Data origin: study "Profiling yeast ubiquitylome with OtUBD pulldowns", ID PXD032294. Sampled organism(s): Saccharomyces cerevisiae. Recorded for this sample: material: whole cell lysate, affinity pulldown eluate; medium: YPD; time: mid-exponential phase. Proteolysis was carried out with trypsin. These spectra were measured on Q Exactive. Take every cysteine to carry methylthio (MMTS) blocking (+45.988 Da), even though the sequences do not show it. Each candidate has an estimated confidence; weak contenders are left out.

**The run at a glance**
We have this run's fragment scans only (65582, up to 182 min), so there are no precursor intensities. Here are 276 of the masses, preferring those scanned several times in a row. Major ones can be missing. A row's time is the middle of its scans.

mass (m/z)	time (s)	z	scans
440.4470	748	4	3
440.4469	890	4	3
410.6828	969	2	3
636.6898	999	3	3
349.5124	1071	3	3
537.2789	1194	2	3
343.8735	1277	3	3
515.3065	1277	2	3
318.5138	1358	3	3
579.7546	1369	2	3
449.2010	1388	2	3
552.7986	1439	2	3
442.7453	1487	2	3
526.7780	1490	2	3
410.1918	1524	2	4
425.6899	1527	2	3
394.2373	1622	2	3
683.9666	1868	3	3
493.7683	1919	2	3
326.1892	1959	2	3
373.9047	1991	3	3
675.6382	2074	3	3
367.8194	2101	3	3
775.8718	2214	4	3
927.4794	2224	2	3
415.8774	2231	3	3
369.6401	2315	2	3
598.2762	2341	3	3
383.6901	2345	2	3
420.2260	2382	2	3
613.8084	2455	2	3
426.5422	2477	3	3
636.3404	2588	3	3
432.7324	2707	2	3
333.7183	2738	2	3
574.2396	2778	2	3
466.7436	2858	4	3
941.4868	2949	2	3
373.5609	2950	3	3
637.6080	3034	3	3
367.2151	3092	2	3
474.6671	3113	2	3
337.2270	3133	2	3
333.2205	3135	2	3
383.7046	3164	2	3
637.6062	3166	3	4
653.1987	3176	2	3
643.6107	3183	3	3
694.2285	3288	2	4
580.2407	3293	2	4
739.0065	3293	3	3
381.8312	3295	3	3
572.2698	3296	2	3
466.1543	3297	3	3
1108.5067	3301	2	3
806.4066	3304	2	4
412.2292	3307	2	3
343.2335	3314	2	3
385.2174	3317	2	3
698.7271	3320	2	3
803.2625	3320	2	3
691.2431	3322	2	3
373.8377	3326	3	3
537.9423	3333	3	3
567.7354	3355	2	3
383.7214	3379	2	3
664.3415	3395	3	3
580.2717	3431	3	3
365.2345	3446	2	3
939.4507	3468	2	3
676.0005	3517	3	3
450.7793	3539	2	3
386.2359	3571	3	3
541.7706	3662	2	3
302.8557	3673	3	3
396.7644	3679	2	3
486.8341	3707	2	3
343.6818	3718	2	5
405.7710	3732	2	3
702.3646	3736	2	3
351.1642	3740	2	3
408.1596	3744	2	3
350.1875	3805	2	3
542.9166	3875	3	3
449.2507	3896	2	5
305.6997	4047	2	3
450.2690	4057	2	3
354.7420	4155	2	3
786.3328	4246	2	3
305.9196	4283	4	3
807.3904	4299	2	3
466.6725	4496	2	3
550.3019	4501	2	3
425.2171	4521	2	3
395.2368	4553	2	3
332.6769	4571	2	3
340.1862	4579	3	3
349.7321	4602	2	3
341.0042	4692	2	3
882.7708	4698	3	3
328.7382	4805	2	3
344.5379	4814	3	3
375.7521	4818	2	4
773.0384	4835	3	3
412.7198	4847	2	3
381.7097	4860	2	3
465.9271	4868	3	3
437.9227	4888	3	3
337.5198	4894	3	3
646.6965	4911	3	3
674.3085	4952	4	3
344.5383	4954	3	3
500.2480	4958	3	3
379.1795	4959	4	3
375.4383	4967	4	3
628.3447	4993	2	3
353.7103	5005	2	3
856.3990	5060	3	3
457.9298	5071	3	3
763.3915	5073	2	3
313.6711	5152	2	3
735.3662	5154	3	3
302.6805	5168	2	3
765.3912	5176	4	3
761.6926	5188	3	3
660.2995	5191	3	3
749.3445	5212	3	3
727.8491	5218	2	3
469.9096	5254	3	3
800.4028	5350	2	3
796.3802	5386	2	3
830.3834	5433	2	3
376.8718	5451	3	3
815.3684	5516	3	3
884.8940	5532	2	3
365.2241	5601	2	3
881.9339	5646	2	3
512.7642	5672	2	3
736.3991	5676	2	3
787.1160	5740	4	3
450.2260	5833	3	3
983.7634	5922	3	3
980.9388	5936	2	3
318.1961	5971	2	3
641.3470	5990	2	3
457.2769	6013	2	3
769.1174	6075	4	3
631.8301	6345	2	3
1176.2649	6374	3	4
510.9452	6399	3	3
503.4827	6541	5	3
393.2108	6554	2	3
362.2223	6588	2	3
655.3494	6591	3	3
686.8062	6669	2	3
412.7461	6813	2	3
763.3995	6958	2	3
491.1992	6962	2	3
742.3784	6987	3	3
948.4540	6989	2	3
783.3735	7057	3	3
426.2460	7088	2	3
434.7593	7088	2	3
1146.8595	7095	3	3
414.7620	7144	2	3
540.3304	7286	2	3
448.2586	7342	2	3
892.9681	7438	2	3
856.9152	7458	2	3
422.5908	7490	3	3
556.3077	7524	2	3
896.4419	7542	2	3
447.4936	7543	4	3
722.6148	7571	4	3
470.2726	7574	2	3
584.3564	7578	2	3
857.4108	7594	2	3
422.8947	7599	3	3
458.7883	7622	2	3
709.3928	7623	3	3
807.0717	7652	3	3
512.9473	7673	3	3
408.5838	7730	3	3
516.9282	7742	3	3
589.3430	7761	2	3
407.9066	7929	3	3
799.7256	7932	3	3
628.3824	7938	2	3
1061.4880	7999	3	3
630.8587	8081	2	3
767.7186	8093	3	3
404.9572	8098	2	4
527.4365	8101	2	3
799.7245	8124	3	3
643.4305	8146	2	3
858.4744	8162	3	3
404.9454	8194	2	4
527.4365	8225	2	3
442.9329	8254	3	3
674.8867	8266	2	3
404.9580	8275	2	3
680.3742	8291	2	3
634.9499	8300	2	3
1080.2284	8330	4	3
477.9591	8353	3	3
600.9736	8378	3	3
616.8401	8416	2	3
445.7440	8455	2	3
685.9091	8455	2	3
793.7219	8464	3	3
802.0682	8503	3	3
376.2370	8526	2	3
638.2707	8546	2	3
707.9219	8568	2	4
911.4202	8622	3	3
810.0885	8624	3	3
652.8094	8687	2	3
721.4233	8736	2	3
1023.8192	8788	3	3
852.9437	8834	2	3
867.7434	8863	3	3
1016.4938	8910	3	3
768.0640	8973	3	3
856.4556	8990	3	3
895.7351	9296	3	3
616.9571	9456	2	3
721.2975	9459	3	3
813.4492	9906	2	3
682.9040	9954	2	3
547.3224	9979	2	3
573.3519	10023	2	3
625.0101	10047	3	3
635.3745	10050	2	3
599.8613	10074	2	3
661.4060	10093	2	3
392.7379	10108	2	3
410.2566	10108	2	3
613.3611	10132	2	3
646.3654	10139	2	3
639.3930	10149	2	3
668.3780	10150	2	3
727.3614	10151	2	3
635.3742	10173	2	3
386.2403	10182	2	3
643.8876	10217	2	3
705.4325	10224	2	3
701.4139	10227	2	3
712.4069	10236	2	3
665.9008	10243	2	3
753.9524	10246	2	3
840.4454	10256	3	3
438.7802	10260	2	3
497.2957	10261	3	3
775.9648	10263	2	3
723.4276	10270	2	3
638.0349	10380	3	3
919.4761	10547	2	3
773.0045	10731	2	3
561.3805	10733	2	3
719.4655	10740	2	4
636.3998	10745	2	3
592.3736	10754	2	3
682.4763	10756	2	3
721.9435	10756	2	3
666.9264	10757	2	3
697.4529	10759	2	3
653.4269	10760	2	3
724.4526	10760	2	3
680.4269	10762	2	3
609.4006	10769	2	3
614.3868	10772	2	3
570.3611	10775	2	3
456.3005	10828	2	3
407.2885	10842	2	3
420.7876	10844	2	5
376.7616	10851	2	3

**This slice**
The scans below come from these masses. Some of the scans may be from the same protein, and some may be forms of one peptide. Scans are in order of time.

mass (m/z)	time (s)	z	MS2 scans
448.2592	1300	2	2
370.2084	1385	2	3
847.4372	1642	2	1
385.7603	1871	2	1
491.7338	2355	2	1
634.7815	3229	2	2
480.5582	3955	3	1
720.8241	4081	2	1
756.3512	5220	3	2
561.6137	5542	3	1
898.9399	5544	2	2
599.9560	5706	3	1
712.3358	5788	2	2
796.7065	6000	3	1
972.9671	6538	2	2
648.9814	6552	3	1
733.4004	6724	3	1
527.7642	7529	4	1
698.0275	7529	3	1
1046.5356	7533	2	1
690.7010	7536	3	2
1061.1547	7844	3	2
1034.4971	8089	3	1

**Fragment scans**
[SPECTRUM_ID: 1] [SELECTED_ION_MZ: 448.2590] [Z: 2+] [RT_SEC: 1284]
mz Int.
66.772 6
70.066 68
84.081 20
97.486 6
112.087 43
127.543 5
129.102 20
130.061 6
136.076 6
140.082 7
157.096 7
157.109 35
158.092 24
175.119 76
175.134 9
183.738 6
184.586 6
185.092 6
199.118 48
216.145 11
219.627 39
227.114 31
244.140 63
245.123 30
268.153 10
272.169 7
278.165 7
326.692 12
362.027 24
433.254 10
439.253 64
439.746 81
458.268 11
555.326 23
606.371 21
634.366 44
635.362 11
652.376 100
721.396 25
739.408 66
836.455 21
Best candidate: RSPPPVSR
Confidence: 99%
Assigned peaks:
- Imm-P, 70.066
- Imm-R-NH3, 112.087
- int. SP-CO, 157.096
- y1-H2O, 157.109
- y1-NH3, 158.092
- y1, 175.119
- int. SP, 185.092
- a2, 216.145
- b4++, 219.627
- b2-NH3, 227.114
- b2, 244.140
- y2-NH3, 245.123
- b5++, 268.153
- y5++, 278.165
- y6++, 326.692
- precursor-H2O++, 439.253
- precursor-NH3++, 439.746
- y4, 458.268
- y5, 555.326
- a6, 606.371
- b6, 634.366
- y6, 652.376
- b7, 721.396
- y7, 739.408

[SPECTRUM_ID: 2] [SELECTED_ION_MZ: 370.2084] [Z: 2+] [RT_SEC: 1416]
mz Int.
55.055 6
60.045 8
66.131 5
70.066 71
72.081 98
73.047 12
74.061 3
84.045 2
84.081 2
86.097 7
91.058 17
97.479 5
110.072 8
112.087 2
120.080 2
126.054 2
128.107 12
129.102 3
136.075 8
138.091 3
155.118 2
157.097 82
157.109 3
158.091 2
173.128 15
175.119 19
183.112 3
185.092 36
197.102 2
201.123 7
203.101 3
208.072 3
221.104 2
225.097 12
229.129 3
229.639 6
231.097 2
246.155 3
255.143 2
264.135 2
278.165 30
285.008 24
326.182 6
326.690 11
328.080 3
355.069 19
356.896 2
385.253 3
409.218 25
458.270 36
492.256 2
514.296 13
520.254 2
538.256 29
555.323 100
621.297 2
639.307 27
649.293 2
Against scan 1, the neutral mass is about 156.10 Da lighter. The peaks in common include scan 1's y1, y4, y5, y5++ and y6++.
Best candidate: SPPPVSR
Confidence: 90%
Assigned peaks:
- a1, 60.045
- Imm-P, 70.066
- Imm-V, 72.081
- Imm-R-NH3, 112.087
- a2, 157.097
- y1-H2O, 157.109
- y1-NH3, 158.091
- y1, 175.119
- b2, 185.092
- y4++, 229.639
- b3-H2O, 264.135
- y5++, 278.165
- y6++, 326.690
- y4, 458.270
- y5, 555.323

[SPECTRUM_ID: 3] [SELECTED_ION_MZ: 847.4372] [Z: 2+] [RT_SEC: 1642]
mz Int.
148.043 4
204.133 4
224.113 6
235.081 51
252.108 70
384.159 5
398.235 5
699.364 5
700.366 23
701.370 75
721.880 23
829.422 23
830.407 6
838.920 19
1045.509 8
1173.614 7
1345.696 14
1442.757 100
Best candidate: NHPTAKEEK[GG]EQLR
Confidence: 30%
Assigned peaks:
- a2, 224.113
- b2-NH3, 235.081
- b2, 252.108
- int. PTAK, 398.235
- y11++, 721.880
- precursor-NH3++, 838.920
- y7, 1045.509
- y8, 1173.614
- y10, 1345.696
- y11, 1442.757

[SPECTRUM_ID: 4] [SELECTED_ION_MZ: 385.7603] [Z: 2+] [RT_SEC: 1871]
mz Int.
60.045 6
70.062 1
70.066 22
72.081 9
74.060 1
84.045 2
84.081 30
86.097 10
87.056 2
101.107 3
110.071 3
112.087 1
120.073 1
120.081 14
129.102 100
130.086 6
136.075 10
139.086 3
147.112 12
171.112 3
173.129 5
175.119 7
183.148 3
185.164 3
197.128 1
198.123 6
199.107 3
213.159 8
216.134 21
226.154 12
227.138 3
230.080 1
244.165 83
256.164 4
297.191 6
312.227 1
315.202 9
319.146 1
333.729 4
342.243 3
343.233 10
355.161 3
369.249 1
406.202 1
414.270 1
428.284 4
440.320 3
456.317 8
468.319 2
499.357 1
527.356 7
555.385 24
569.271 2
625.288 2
Best candidate: SKVIVPK
Confidence: 99%
Assigned peaks:
- a1, 60.045
- Imm-P, 70.066
- Imm-V, 72.081
- Imm-K-NH3, 84.081
- Imm-L/I, 86.097
- Imm-K, 101.107
- y1-H2O, 129.102
- y1-NH3, 130.086
- y1, 147.112
- int. VI-CO, 185.164
- int. VP, 197.128
- b2-H2O, 198.123
- b2-NH3, 199.107
- int. VI, 213.159
- b2, 216.134
- y2-H2O, 226.154
- y2-NH3, 227.138
- y2, 244.165
- b3-H2O, 297.191
- int. VIV, 312.227
- b3, 315.202
- y6-NH3++, 333.729
- y6++, 342.243
- y3, 343.233
- b4, 428.284
- int. KVIV, 440.320
- y4, 456.317
- a5, 499.357
- b5, 527.356
- y5, 555.385

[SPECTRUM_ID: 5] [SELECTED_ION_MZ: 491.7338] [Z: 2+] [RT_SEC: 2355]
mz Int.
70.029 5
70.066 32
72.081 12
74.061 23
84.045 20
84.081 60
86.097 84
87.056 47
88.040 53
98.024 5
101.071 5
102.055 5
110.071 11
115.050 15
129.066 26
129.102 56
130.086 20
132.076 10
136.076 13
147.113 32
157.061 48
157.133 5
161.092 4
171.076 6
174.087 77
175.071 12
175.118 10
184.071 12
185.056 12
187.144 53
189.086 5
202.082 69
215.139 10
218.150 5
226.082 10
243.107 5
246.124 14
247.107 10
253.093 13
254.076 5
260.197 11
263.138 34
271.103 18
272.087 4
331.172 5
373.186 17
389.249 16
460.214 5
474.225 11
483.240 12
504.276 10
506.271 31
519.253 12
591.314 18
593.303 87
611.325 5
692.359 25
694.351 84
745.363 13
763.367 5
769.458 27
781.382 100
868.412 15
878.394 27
Best candidate: NSSTSSRPF
Confidence: 99%
Assigned peaks:
- Imm-P, 70.066
- Imm-T, 74.061
- a1, 87.056
- int. SS-H2O, 157.061
- int. ST-CO, 161.092
- int. ST-H2O, 171.076
- a2, 174.087
- int. SS, 175.071
- b2-H2O, 184.071
- b2-NH3, 185.056
- int. ST, 189.086
- b2, 202.082
- y2, 263.138
- b3-H2O, 271.103
- b3-NH3, 272.087
- int. SSR, 331.172
- y4, 506.271
- y5, 593.303
- y6, 694.351
- y7-H2O, 763.367
- y7, 781.382
- y8, 868.412

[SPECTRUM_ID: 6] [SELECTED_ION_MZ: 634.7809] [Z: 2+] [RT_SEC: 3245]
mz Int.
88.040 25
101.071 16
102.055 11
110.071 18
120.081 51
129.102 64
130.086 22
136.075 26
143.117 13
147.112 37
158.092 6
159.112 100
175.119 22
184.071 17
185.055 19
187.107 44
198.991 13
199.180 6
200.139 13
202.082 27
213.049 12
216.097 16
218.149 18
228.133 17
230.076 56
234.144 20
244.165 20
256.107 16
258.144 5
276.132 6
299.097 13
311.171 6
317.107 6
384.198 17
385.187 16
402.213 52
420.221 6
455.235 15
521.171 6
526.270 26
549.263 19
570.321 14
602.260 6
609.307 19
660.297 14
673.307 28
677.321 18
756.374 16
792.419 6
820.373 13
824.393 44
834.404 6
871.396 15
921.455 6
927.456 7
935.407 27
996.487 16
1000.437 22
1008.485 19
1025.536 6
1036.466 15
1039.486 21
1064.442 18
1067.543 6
Best candidate: NDSQFQEW[Oxidation]AK
Confidence: 75%
Assigned peaks:
- Imm-D, 88.040
- Imm-Q, 101.071
- Imm-E, 102.055
- Imm-F, 120.081
- y1-H2O, 129.102
- y1-NH3, 130.086
- y1, 147.112
- y2-H2O, 200.139
- a2, 202.082
- b2-NH3, 213.049
- y2, 218.149
- b2, 230.076
- b3-H2O, 299.097
- b3, 317.107
- y3-H2O, 402.213
- y3, 420.221
- y4, 549.263
- y5-NH3, 660.297
- y5, 677.321
- y6, 824.393
- y8, 1039.486

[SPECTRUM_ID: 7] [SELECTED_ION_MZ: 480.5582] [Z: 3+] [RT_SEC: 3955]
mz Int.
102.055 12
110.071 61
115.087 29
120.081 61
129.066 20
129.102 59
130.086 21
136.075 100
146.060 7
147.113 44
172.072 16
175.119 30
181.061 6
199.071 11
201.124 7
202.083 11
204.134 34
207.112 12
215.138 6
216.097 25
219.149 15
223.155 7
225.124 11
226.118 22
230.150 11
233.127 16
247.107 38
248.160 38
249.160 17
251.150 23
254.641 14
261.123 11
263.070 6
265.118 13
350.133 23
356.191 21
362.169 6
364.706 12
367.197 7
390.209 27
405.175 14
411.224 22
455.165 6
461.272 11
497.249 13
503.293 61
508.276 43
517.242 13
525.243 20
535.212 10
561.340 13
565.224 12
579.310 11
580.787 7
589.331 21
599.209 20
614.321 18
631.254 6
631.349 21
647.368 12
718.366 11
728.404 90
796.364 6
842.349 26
Best candidate: TNSFDM[Oxidation]PQLNTR
Confidence: 99%
Assigned peaks:
- Imm-F, 120.081
- y1, 175.119
- b2-NH3, 199.071
- b2, 216.097
- int. SFD, 350.133
- y6-NH3++, 356.191
- y6++, 364.706
- y3, 390.209
- y4, 503.293
- b5, 565.224
- y5-NH3, 614.321
- y5, 631.349
- y6, 728.404

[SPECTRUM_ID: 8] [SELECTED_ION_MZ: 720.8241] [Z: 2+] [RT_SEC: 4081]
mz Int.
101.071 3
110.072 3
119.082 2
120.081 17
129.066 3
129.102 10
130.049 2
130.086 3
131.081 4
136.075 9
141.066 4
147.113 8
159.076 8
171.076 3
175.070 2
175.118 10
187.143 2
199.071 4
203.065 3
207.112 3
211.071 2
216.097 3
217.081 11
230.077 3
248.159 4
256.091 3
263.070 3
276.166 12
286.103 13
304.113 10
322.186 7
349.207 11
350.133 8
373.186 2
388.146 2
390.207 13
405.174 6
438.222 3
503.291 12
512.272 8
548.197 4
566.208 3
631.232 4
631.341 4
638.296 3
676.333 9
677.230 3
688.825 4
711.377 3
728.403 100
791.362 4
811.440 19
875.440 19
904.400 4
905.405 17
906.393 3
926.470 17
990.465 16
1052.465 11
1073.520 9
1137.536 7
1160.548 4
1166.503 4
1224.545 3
Against scan 7, the neutral mass is about 0.98 Da heavier. Shared peaks include that scan's y1, y3, y4 and y6. Moved by the same mass: that scan's b2 to 217.081, b5 to 566.208.
Best candidate: TN[Deamidated]SFDM[Oxidation]PQLNTR
Confidence: 98%
Assigned peaks:
- Imm-Q, 101.071
- Imm-F, 120.081
- int. N[Deamidated]S-CO, 175.070
- y1, 175.118
- b2-H2O, 199.071
- int. N[Deamidated]S, 203.065
- int. NT, 216.097
- b2, 217.081
- int. DM[Oxidation], 263.070
- y2, 276.166
- b3-H2O, 286.103
- b3, 304.113
- int. N[Deamidated]SF, 350.133
- y3-NH3, 373.186
- y3, 390.207
- y7++, 438.222
- y4, 503.291
- b5-H2O, 548.197
- b5, 566.208
- precursor-CH4SO++, 688.825
- y6-NH3, 711.377
- y6, 728.403
- y7-CH4SO, 811.440
- y7, 875.440
- y8-CH4SO, 926.470
- y8, 990.465
- y9, 1137.536

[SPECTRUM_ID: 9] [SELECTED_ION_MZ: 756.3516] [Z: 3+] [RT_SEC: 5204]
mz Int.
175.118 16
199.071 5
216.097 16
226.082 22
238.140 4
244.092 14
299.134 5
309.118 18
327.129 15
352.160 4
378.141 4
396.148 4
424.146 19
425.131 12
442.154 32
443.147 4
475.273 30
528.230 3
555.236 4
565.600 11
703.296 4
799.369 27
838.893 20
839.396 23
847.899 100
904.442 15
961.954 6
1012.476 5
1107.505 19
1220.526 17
Best candidate: ENTDLPPSYEEITSTN[Deamidated]GSRR
Confidence: 85%
Assigned peaks:
- y1, 175.118
- a2, 216.097
- b2-H2O, 226.082
- y4++, 238.140
- b2, 244.092
- b3-H2O, 327.129
- b4-H2O, 442.154
- y4, 475.273
- b5-H2O, 555.236
- y14++, 799.369
- y15-H2O++, 838.893
- y15-H2O++ 13C, 839.396
- y15++, 847.899
- y16++, 904.442
- y17++, 961.954
- y18++, 1012.476

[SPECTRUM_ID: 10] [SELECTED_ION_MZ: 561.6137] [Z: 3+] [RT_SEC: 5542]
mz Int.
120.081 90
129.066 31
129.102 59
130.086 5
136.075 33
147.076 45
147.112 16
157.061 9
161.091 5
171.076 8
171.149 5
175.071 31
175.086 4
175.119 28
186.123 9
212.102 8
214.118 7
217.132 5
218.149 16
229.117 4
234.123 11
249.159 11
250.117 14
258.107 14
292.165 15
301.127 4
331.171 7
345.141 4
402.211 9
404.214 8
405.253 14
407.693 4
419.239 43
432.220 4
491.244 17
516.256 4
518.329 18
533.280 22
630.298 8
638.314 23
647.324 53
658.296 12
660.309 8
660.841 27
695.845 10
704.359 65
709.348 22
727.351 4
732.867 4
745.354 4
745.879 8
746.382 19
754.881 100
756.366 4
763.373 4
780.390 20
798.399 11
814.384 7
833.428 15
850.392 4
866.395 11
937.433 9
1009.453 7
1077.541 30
Best candidate: SSTSSRPFSVNNPFR
Confidence: 99%
Assigned peaks:
- Imm-F, 120.081
- a2, 147.076
- b2-H2O, 157.061
- b2, 175.071
- y1, 175.119
- int. VN-CO, 186.123
- int. NP, 212.102
- int. VN, 214.118
- b3-H2O, 258.107
- int. SSR, 331.171
- b4-H2O, 345.141
- y3-NH3, 402.211
- y3, 419.239
- int. TSSR, 432.220
- y4-NH3, 516.256
- y4, 533.280
- y5-NH3, 630.298
- y5, 647.324
- y11++, 660.841
- y12-NH3++, 695.845
- y12++, 704.359
- y13-H2O++, 745.879
- y13++, 754.881
- y14++, 798.399
- y7, 833.428
- b9, 937.433
- y9, 1077.541

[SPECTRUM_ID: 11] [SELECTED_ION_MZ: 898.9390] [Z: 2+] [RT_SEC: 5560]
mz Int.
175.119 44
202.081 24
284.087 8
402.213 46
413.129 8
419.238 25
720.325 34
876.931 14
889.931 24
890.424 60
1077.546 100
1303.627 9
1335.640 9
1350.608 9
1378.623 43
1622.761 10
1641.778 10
Compared with scan 10, the neutral mass is about 114.04 Da heavier. The peaks in common include that scan's y1, y3 and y9.
Best candidate: NSSTSSRPFSVNNPFR
Confidence: 90%
Assigned peaks:
- y1, 175.119
- b2, 202.081
- y3-NH3, 402.213
- y3, 419.238
- b7, 720.325
- precursor-H2O++, 889.931
- precursor-NH3++, 890.424
- y9, 1077.546
- b13, 1378.623
- b15, 1622.761

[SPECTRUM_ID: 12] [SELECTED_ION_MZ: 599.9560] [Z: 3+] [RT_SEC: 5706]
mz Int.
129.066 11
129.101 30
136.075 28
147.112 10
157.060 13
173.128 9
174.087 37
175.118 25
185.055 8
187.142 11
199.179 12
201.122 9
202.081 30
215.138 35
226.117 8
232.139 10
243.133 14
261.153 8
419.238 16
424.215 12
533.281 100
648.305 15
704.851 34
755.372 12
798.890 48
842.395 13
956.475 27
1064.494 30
Compared with scan 11, the neutral mass is about 0.98 Da heavier. The peaks in common include scan 11's b2, y1 and y3.
Best candidate: NSSTSSRPFSVN[Deamidated]NPFR
Confidence: 95%
Assigned peaks:
- a2, 174.087
- y1, 175.118
- b2-NH3, 185.055
- b2, 202.081
- y3, 419.238
- y4, 533.281
- y5, 648.305
- y12++, 704.851
- y13++, 755.372
- y14++, 798.890
- y15++, 842.395

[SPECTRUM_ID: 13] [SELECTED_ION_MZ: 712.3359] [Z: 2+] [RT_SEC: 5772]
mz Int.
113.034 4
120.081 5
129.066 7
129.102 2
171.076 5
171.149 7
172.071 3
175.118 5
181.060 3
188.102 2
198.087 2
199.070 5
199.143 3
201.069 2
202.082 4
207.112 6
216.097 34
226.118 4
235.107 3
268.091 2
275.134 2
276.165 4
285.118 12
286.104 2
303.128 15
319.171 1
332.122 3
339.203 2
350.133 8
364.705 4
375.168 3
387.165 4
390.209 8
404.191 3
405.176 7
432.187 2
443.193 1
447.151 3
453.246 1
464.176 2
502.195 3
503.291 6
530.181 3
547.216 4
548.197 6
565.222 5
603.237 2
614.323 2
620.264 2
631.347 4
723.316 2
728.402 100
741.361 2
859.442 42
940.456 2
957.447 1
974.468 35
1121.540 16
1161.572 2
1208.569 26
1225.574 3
Against scan 7, the neutral mass is about 16.00 Da lighter. The peaks in common include scan 7's b2, b5, y1, y3, y4, y5, y6 and y6++.
Best candidate: TNSFDMPQLNTR
Confidence: 99%
Assigned peaks:
- Imm-F, 120.081
- y1, 175.118
- a2, 188.102
- b2-H2O, 198.087
- b2-NH3, 199.070
- int. NS, 202.082
- int. SF-CO, 207.112
- b2, 216.097
- int. PQ, 226.118
- int. SF, 235.107
- a3, 275.134
- y2, 276.165
- b3-H2O, 285.118
- b3-NH3, 286.104
- b3, 303.128
- int. SFD-H2O, 332.122
- int. PQL, 339.203
- int. SFD, 350.133
- y6++, 364.705
- y3, 390.209
- b4-H2O, 432.187
- int. PQLN, 453.246
- int. NSFD, 464.176
- y4, 503.291
- b5-H2O, 547.216
- b5-NH3, 548.197
- b5, 565.222
- y5-NH3, 614.323
- y5, 631.347
- y6, 728.402
- y7, 859.442
- y8-NH3, 957.447
- y8, 974.468
- y9, 1121.540
- y10, 1208.569

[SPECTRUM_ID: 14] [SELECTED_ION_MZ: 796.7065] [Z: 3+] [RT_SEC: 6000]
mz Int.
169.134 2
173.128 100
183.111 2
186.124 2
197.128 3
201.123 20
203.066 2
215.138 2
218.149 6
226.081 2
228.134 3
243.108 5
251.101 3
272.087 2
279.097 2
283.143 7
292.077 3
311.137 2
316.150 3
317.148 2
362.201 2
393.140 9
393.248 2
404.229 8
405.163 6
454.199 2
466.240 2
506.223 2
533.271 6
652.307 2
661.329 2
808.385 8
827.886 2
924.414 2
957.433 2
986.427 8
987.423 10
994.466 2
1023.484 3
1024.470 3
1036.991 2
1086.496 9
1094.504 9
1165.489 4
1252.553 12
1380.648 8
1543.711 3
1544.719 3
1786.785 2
Best candidate: TVDSSINQYKNDSQFQEWAK
Confidence: 99%
Assigned peaks:
- a2, 173.128
- b2-H2O, 183.111
- b2, 201.123
- int. DS, 203.066
- y2, 218.149
- int. IN, 228.134
- int. NQ, 243.108
- b3, 316.150
- y3, 404.229
- y4, 533.271
- y5, 661.329
- y6, 808.385
- y13-NH3++, 827.886
- y8, 1023.484
- y17++, 1036.991
- y18++, 1094.504
- y10, 1252.553
- y11, 1380.648
- y12, 1543.711
- y12 13C, 1544.719

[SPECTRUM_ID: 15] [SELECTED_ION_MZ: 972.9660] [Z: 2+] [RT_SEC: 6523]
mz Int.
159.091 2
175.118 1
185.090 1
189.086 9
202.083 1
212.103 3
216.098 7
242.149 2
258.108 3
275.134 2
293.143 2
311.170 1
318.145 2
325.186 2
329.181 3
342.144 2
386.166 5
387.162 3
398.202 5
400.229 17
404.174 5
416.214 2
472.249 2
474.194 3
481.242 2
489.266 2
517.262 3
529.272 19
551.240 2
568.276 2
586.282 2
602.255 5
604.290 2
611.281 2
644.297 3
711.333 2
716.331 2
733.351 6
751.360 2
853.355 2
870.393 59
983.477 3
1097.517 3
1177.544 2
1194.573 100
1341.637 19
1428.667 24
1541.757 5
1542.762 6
Best candidate: TSSQLSFPNIPEDEPQR
Confidence: 99%
Assigned peaks:
- y1, 175.118
- b2, 189.086
- int. PN, 212.103
- int. SQ, 216.098
- int. QL, 242.149
- b3-H2O, 258.108
- int. SQL-H2O, 311.170
- int. PNI, 325.186
- int. SQL, 329.181
- b4-H2O, 386.166
- y3, 400.229
- b4, 404.174
- int. SSQL, 416.214
- a5, 489.266
- b5, 517.262
- y4, 529.272
- b6-H2O, 586.282
- b6, 604.290
- y5, 644.297
- b7-H2O, 733.351
- b7, 751.360
- y7, 870.393
- y8, 983.477
- y9, 1097.517
- y10-NH3, 1177.544
- y10, 1194.573
- y11, 1341.637
- y12, 1428.667
- y13, 1541.757
- y13 13C, 1542.762

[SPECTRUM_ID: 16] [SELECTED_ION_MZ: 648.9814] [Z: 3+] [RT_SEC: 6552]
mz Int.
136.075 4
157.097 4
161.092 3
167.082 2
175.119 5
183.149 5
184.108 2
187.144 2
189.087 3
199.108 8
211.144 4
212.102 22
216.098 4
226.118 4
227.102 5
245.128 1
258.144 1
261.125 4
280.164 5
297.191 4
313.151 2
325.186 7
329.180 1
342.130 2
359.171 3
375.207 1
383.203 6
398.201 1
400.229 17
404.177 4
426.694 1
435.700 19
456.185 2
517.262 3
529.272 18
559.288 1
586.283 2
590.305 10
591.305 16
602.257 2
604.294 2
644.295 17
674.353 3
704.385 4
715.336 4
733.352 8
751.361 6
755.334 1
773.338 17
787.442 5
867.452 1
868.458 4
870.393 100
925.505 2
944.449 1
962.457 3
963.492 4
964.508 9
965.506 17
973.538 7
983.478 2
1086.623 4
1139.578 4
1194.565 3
Same neutral mass as scan 15, at another charge and at about the same time. Shared peaks include scan 15's b7, y1, y3, y4, y5, y7, y8 and y10.
Best candidate: TSSQLSFPNIPEDEPQR
Confidence: 99%
Assigned peaks:
- a2, 161.092
- y1, 175.119
- int. IP-CO, 183.149
- int. PN-CO, 184.108
- b2, 189.087
- int. PE-CO, 199.108
- int. IP, 211.144
- int. PN, 212.102
- int. SQ, 216.098
- int. PQ, 226.118
- int. PE, 227.102
- int. FP, 245.128
- int. PNI, 325.186
- int. SQL, 329.180
- int. PED, 342.130
- int. FPN, 359.171
- y3-NH3, 383.203
- y3, 400.229
- b4, 404.177
- y7-H2O++, 426.694
- y7++, 435.700
- b5, 517.262
- y4, 529.272
- b6-H2O, 586.283
- b6, 604.294
- y5, 644.295
- b7-H2O, 733.352
- b7, 751.361
- y6-H2O, 755.334
- y6, 773.338
- y7, 870.393
- b9-H2O, 944.449
- b9, 962.457
- y8, 983.478
- y10, 1194.565

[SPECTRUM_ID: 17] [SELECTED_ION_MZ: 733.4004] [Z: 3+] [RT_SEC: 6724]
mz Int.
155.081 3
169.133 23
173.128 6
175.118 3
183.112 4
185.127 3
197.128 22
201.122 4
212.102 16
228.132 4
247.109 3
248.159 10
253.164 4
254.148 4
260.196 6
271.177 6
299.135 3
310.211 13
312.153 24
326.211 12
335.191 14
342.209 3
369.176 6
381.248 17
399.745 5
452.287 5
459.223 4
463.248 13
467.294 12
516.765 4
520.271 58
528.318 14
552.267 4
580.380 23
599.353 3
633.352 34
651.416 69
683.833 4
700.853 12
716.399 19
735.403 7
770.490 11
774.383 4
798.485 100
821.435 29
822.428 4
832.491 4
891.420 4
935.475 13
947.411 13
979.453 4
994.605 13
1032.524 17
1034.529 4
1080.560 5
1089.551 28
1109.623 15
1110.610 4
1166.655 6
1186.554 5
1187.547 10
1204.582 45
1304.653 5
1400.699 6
Best candidate: KAAPVLAFPVDGPNSTIGGASTK
Confidence: 99%
Assigned peaks:
- int. GP, 155.081
- int. PV-CO, 169.133
- b2-NH3, 183.112
- int. LA, 185.127
- int. PV, 197.128
- int. PN, 212.102
- int. IGG, 228.132
- y2, 248.159
- b3-H2O, 253.164
- b3-NH3, 254.148
- b3, 271.177
- int. PNS, 299.135
- int. PVL, 310.211
- int. PVD, 312.153
- b7++, 326.211
- y3, 335.191
- int. PVDG, 369.176
- int. APVL, 381.248
- b8++, 399.745
- int. FPVD, 459.223
- y5, 463.248
- b5, 467.294
- y11++, 516.765
- y6, 520.271
- int. PVLAF, 528.318
- b6, 580.380
- y7, 633.352
- b7, 651.416
- y15++, 700.853
- y8-H2O, 716.399
- a8, 770.490
- y16++, 774.383
- b8, 798.485
- y9, 821.435
- y10, 935.475
- b10, 994.605
- y11, 1032.524
- y12, 1089.551
- b11, 1109.623
- b12, 1166.655
- y13-H2O, 1186.554
- y13-NH3, 1187.547
- y13, 1204.582
- y15, 1400.699

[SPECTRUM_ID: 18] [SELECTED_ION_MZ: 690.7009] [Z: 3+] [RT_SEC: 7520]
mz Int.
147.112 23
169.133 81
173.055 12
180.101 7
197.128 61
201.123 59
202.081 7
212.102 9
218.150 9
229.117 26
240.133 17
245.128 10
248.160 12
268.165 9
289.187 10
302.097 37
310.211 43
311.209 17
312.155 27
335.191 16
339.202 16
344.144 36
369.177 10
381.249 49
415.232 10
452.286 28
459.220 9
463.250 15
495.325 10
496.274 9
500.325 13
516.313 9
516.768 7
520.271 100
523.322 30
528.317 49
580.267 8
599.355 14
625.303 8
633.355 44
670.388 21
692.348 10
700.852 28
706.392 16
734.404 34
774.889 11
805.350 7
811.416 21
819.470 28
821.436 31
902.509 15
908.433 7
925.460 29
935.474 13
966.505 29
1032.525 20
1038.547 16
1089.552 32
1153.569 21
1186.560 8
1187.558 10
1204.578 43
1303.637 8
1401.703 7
Relative to scan 17, this peptide measures about 128.10 Da lighter. Recurring here: scan 17's y7, y9, y10, y11, y11++, y12, y13 and y15++. Moved by the same mass: scan 17's b5 to 339.202 (b4 here), b6 to 452.286 (b5 here), b7 to 523.322 (b6 here), b8 to 670.388 (b7 here).
Best candidate: AAPVLAFPVDGPNSTIGGASTK
Confidence: 99%
Assigned peaks:
- y1, 147.112
- int. PV-CO, 169.133
- int. DG, 173.055
- int. PV, 197.128
- int. NS, 202.081
- int. PN, 212.102
- b3, 240.133
- int. FP, 245.128
- y2, 248.160
- int. APV, 268.165
- int. PVL, 310.211
- a4, 311.209
- int. PVD, 312.155
- y3, 335.191
- b4, 339.202
- int. PVDG, 369.177
- int. APVL, 381.249
- int. AFPV, 415.232
- b5, 452.286
- int. FPVD, 459.220
- y5, 463.250
- a6, 495.325
- y11++, 516.768
- y6, 520.271
- b6, 523.322
- int. PVLAF, 528.317
- int. PVDGPN, 580.267
- y7, 633.355
- b7, 670.388
- y15++, 700.852
- y8, 734.404
- y9, 821.436
- y10, 935.474
- y11, 1032.525
- y12, 1089.552
- y13-H2O, 1186.560
- y13-NH3, 1187.558
- y13, 1204.578
- y14, 1303.637

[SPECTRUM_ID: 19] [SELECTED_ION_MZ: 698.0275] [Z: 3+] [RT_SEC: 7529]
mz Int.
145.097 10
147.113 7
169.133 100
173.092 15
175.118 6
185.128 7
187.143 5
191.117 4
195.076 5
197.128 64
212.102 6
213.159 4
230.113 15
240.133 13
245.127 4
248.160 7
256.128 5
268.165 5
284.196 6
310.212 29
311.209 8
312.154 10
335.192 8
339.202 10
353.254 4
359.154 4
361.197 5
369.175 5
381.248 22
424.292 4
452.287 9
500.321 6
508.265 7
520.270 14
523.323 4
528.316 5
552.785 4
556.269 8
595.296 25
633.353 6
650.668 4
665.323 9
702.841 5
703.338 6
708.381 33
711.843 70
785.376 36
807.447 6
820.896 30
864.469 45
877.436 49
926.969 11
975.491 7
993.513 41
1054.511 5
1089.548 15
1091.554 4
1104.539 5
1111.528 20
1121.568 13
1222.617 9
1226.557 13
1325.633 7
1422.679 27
Best candidate: no confident match

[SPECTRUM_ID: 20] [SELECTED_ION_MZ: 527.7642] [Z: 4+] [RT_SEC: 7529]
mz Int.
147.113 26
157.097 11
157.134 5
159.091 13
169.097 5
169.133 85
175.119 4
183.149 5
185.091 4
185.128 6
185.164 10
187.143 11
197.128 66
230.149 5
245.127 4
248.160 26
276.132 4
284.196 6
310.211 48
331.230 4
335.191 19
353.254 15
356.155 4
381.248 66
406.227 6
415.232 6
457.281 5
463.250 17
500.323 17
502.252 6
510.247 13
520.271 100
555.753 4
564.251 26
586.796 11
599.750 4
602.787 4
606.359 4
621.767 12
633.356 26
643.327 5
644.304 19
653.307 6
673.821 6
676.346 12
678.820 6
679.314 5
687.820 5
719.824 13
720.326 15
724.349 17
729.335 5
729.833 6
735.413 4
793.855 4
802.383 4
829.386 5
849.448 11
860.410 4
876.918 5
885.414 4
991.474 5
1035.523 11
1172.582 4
Best candidate: AAPVLAFPVDGPNSTIGGASTK, carrying a calcium ion in place of two protons (+37.947 Da) at an undetermined site
Confidence: 40%
Assigned peaks:
- y1, 147.113
- y2-H2O, 230.149
- y2, 248.160
- int. VLA, 284.196
- int. PVL, 310.211
- y3, 335.191
- int. GPNS, 356.155
- int. APVL, 381.248
- y4, 406.227
- int. AFPV, 415.232
- y5, 463.250
- y6, 520.271
- y13++, 621.767
- y7, 633.356
- y15++, 719.824
- y15++ 13C, 720.326
- y18-NH3++, 876.918
- y18++, 885.414

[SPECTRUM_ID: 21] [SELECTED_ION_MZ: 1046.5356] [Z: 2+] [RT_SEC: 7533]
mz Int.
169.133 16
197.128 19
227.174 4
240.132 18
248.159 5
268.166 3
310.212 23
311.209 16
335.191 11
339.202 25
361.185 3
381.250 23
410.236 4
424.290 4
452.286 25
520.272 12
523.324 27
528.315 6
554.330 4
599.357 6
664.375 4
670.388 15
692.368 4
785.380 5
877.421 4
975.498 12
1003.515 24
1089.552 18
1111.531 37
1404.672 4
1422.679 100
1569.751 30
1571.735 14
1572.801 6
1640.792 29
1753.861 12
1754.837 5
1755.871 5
Best candidate: AAPVLAFPVDGPNSTIGGASTK with a sodium ion in place of a proton (+21.982 Da); the site is not settled
Confidence: 40%
Assigned peaks:
- int. PV-CO, 169.133
- int. PV, 197.128
- b3, 240.132
- y2, 248.159
- int. APV, 268.166
- int. PVL, 310.212
- a4, 311.209
- y3, 335.191
- b4, 339.202
- int. APVL, 381.250
- a5, 424.290
- b5, 452.286
- y6, 520.272
- b6, 523.324
- int. PVLAF, 528.315
- b7, 670.388
- y16++, 785.380
- y20++, 975.498
- b10, 1003.515
- y12, 1089.552
- y15-H2O, 1404.672
- y15, 1422.679
- y16, 1569.751
- b16, 1572.801
- y17, 1640.792
- y18, 1753.861

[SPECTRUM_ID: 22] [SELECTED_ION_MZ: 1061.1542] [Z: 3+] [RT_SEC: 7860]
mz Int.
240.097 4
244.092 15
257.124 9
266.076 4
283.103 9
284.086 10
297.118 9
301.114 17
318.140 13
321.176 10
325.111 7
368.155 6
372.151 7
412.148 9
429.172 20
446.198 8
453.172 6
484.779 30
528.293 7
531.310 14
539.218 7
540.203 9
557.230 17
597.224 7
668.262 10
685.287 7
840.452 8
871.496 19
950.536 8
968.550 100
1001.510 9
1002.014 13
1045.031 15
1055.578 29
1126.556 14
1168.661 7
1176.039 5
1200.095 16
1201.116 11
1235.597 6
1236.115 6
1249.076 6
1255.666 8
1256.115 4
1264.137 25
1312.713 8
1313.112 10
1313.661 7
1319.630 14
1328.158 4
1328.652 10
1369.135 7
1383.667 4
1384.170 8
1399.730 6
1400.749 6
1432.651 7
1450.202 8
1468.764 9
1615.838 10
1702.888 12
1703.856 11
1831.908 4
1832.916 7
Best candidate: NADQQGAFYSGLESFS[Phospho]SGSLSPPSRPLSSK
Confidence: 70%
Alternative assignments: NADQQGAFYSGLESFSS[Phospho]GSLSPPSRPLSSK [20%]
Assigned peaks (best match):
- int. DQ, 244.092
- int. QQ, 257.124
- b3-H2O, 283.103
- b3-NH3, 284.086
- b3, 301.114
- y3, 321.176
- int. DQQ, 372.151
- b4-NH3, 412.148
- b4, 429.172
- y9++, 484.779
- y10++, 528.293
- y5, 531.310
- b5-H2O, 539.218
- b5-NH3, 540.203
- b5, 557.230
- b6-NH3, 597.224
- b7-NH3, 668.262
- b7, 685.287
- y8, 871.496
- y9-H2O, 950.536
- y9, 968.550
- y20-H3PO4++, 1001.510
- y20-H3PO4++ 13C, 1002.014
- y21-H3PO4++, 1045.031
- y10, 1055.578
- y22-H3PO4++, 1126.556
- y11, 1168.661
- y23-H3PO4++, 1200.095
- y24-H3PO4++, 1235.597
- y23++, 1249.076
- y25-H3PO4++, 1264.137
- y13, 1312.713
- y25++, 1313.112
- y26-H3PO4++, 1328.158
- y26-H3PO4++ 13C, 1328.652
- y27-NH3++, 1432.651
- y15-H3PO4, 1468.764
- y16-H3PO4, 1615.838
- y17-H3PO4, 1702.888
- y18-H3PO4, 1831.908
- y18-H3PO4 13C, 1832.916

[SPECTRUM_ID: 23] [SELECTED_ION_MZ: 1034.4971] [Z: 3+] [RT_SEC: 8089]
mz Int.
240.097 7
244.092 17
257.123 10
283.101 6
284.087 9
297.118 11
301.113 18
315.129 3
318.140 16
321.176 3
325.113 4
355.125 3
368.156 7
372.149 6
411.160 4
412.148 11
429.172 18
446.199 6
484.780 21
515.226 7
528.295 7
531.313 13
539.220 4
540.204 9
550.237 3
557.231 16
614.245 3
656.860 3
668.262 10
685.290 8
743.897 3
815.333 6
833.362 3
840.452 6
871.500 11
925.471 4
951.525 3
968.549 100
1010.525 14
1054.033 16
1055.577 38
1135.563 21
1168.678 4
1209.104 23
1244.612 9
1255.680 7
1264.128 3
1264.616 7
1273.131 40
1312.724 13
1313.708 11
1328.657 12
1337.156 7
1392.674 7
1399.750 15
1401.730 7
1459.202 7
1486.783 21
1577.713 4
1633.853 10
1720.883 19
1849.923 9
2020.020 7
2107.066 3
Best candidate: NADQQGAFYSGLESFSSGSLSPPSRPLSSK
Confidence: 99%
Assigned peaks:
- int. DQ, 244.092
- int. QQ, 257.123
- b3-H2O, 283.101
- b3-NH3, 284.087
- b3, 301.113
- int. ADQ, 315.129
- y3, 321.176
- int. DQQ, 372.149
- b4-H2O, 411.160
- b4-NH3, 412.148
- b4, 429.172
- y9++, 484.780
- y10++, 528.295
- y5, 531.313
- b5-H2O, 539.220
- b5-NH3, 540.204
- b5, 557.231
- b6, 614.245
- y13++, 656.860
- b7-NH3, 668.262
- b7, 685.290
- y15++, 743.897
- b8-NH3, 815.333
- y8, 871.500
- y18++, 925.471
- y9-NH3, 951.525
- y9, 968.549
- y20++, 1010.525
- y21++, 1054.033
- y10, 1055.577
- y22++, 1135.563
- y11, 1168.678
- y23++, 1209.104
- y24++, 1244.612
- y25-H2O++, 1264.128
- y25-NH3++, 1264.616
- y25++, 1273.131
- y13, 1312.724
- y26-NH3++, 1328.657
- y26++, 1337.156
- y27-NH3++, 1392.674
- y14, 1399.750
- y15, 1486.783
- y16, 1633.853
- y17, 1720.883
- y18, 1849.923
- y20, 2020.020
- y21, 2107.066

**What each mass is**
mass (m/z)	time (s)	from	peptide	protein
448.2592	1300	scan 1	RSPPPVSR	PAL1
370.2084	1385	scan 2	SPPPVSR	PAL1
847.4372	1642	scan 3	NHPTAKEEK[GG]EQLR (only a guess)	PAL1, if the peptide is right
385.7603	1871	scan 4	SKVIVPK	PAL1
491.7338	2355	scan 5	NSSTSSRPF	PAL1
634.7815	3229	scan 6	NDSQFQEW[Oxidation]AK (uncertain)	PAL1, if the peptide is right
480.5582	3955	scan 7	TNSFDM[Oxidation]PQLNTR	PAL1
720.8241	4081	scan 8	TN[Deamidated]SFDM[Oxidation]PQLNTR	PAL1
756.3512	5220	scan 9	ENTDLPPSYEEITSTN[Deamidated]GSRR	PAL1
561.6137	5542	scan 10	SSTSSRPFSVNNPFR	PAL1
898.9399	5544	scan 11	NSSTSSRPFSVNNPFR	PAL1
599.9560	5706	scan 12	NSSTSSRPFSVN[Deamidated]NPFR	PAL1
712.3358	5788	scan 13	TNSFDMPQLNTR	PAL1
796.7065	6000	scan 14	TVDSSINQYKNDSQFQEWAK	PAL1
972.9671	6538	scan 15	TSSQLSFPNIPEDEPQR	PAL1
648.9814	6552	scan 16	TSSQLSFPNIPEDEPQR	PAL1
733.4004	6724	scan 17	KAAPVLAFPVDGPNSTIGGASTK	PAL1
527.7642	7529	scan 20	AAPVLAFPVDGPNSTIGGASTK with a calcium ion in place of two protons (+37.947 Da) (unlocalised) (only a guess)	PAL1, if the peptide is right
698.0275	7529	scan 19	unknown	-
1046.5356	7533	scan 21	AAPVLAFPVDGPNSTIGGASTK with a sodium ion in place of a proton (+21.982 Da); the site is not settled (only a guess)	PAL1, if the peptide is right
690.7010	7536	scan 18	AAPVLAFPVDGPNSTIGGASTK	PAL1
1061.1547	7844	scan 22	NADQQGAFYSGLESFS[Phospho]SGSLSPPSRPLSSK (site uncertain)	PAL1
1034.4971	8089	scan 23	NADQQGAFYSGLESFSSGSLSPPSRPLSSK	PAL1

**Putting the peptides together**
- Scans 1, 2, 4, 5, 7, 8, 9, 10, 11, 12, 13, 14, 15, 16, 17, 18, 22 and 23: 13 peptides of Protein PAL1 (PAL1, Q05518). These scans cover residues 5-20, 23-42, 47-105, 120-127, 159-178, 227-233 and 269-291 of its 499 residues. Scans 3, 6, 20 and 21 may belong here too.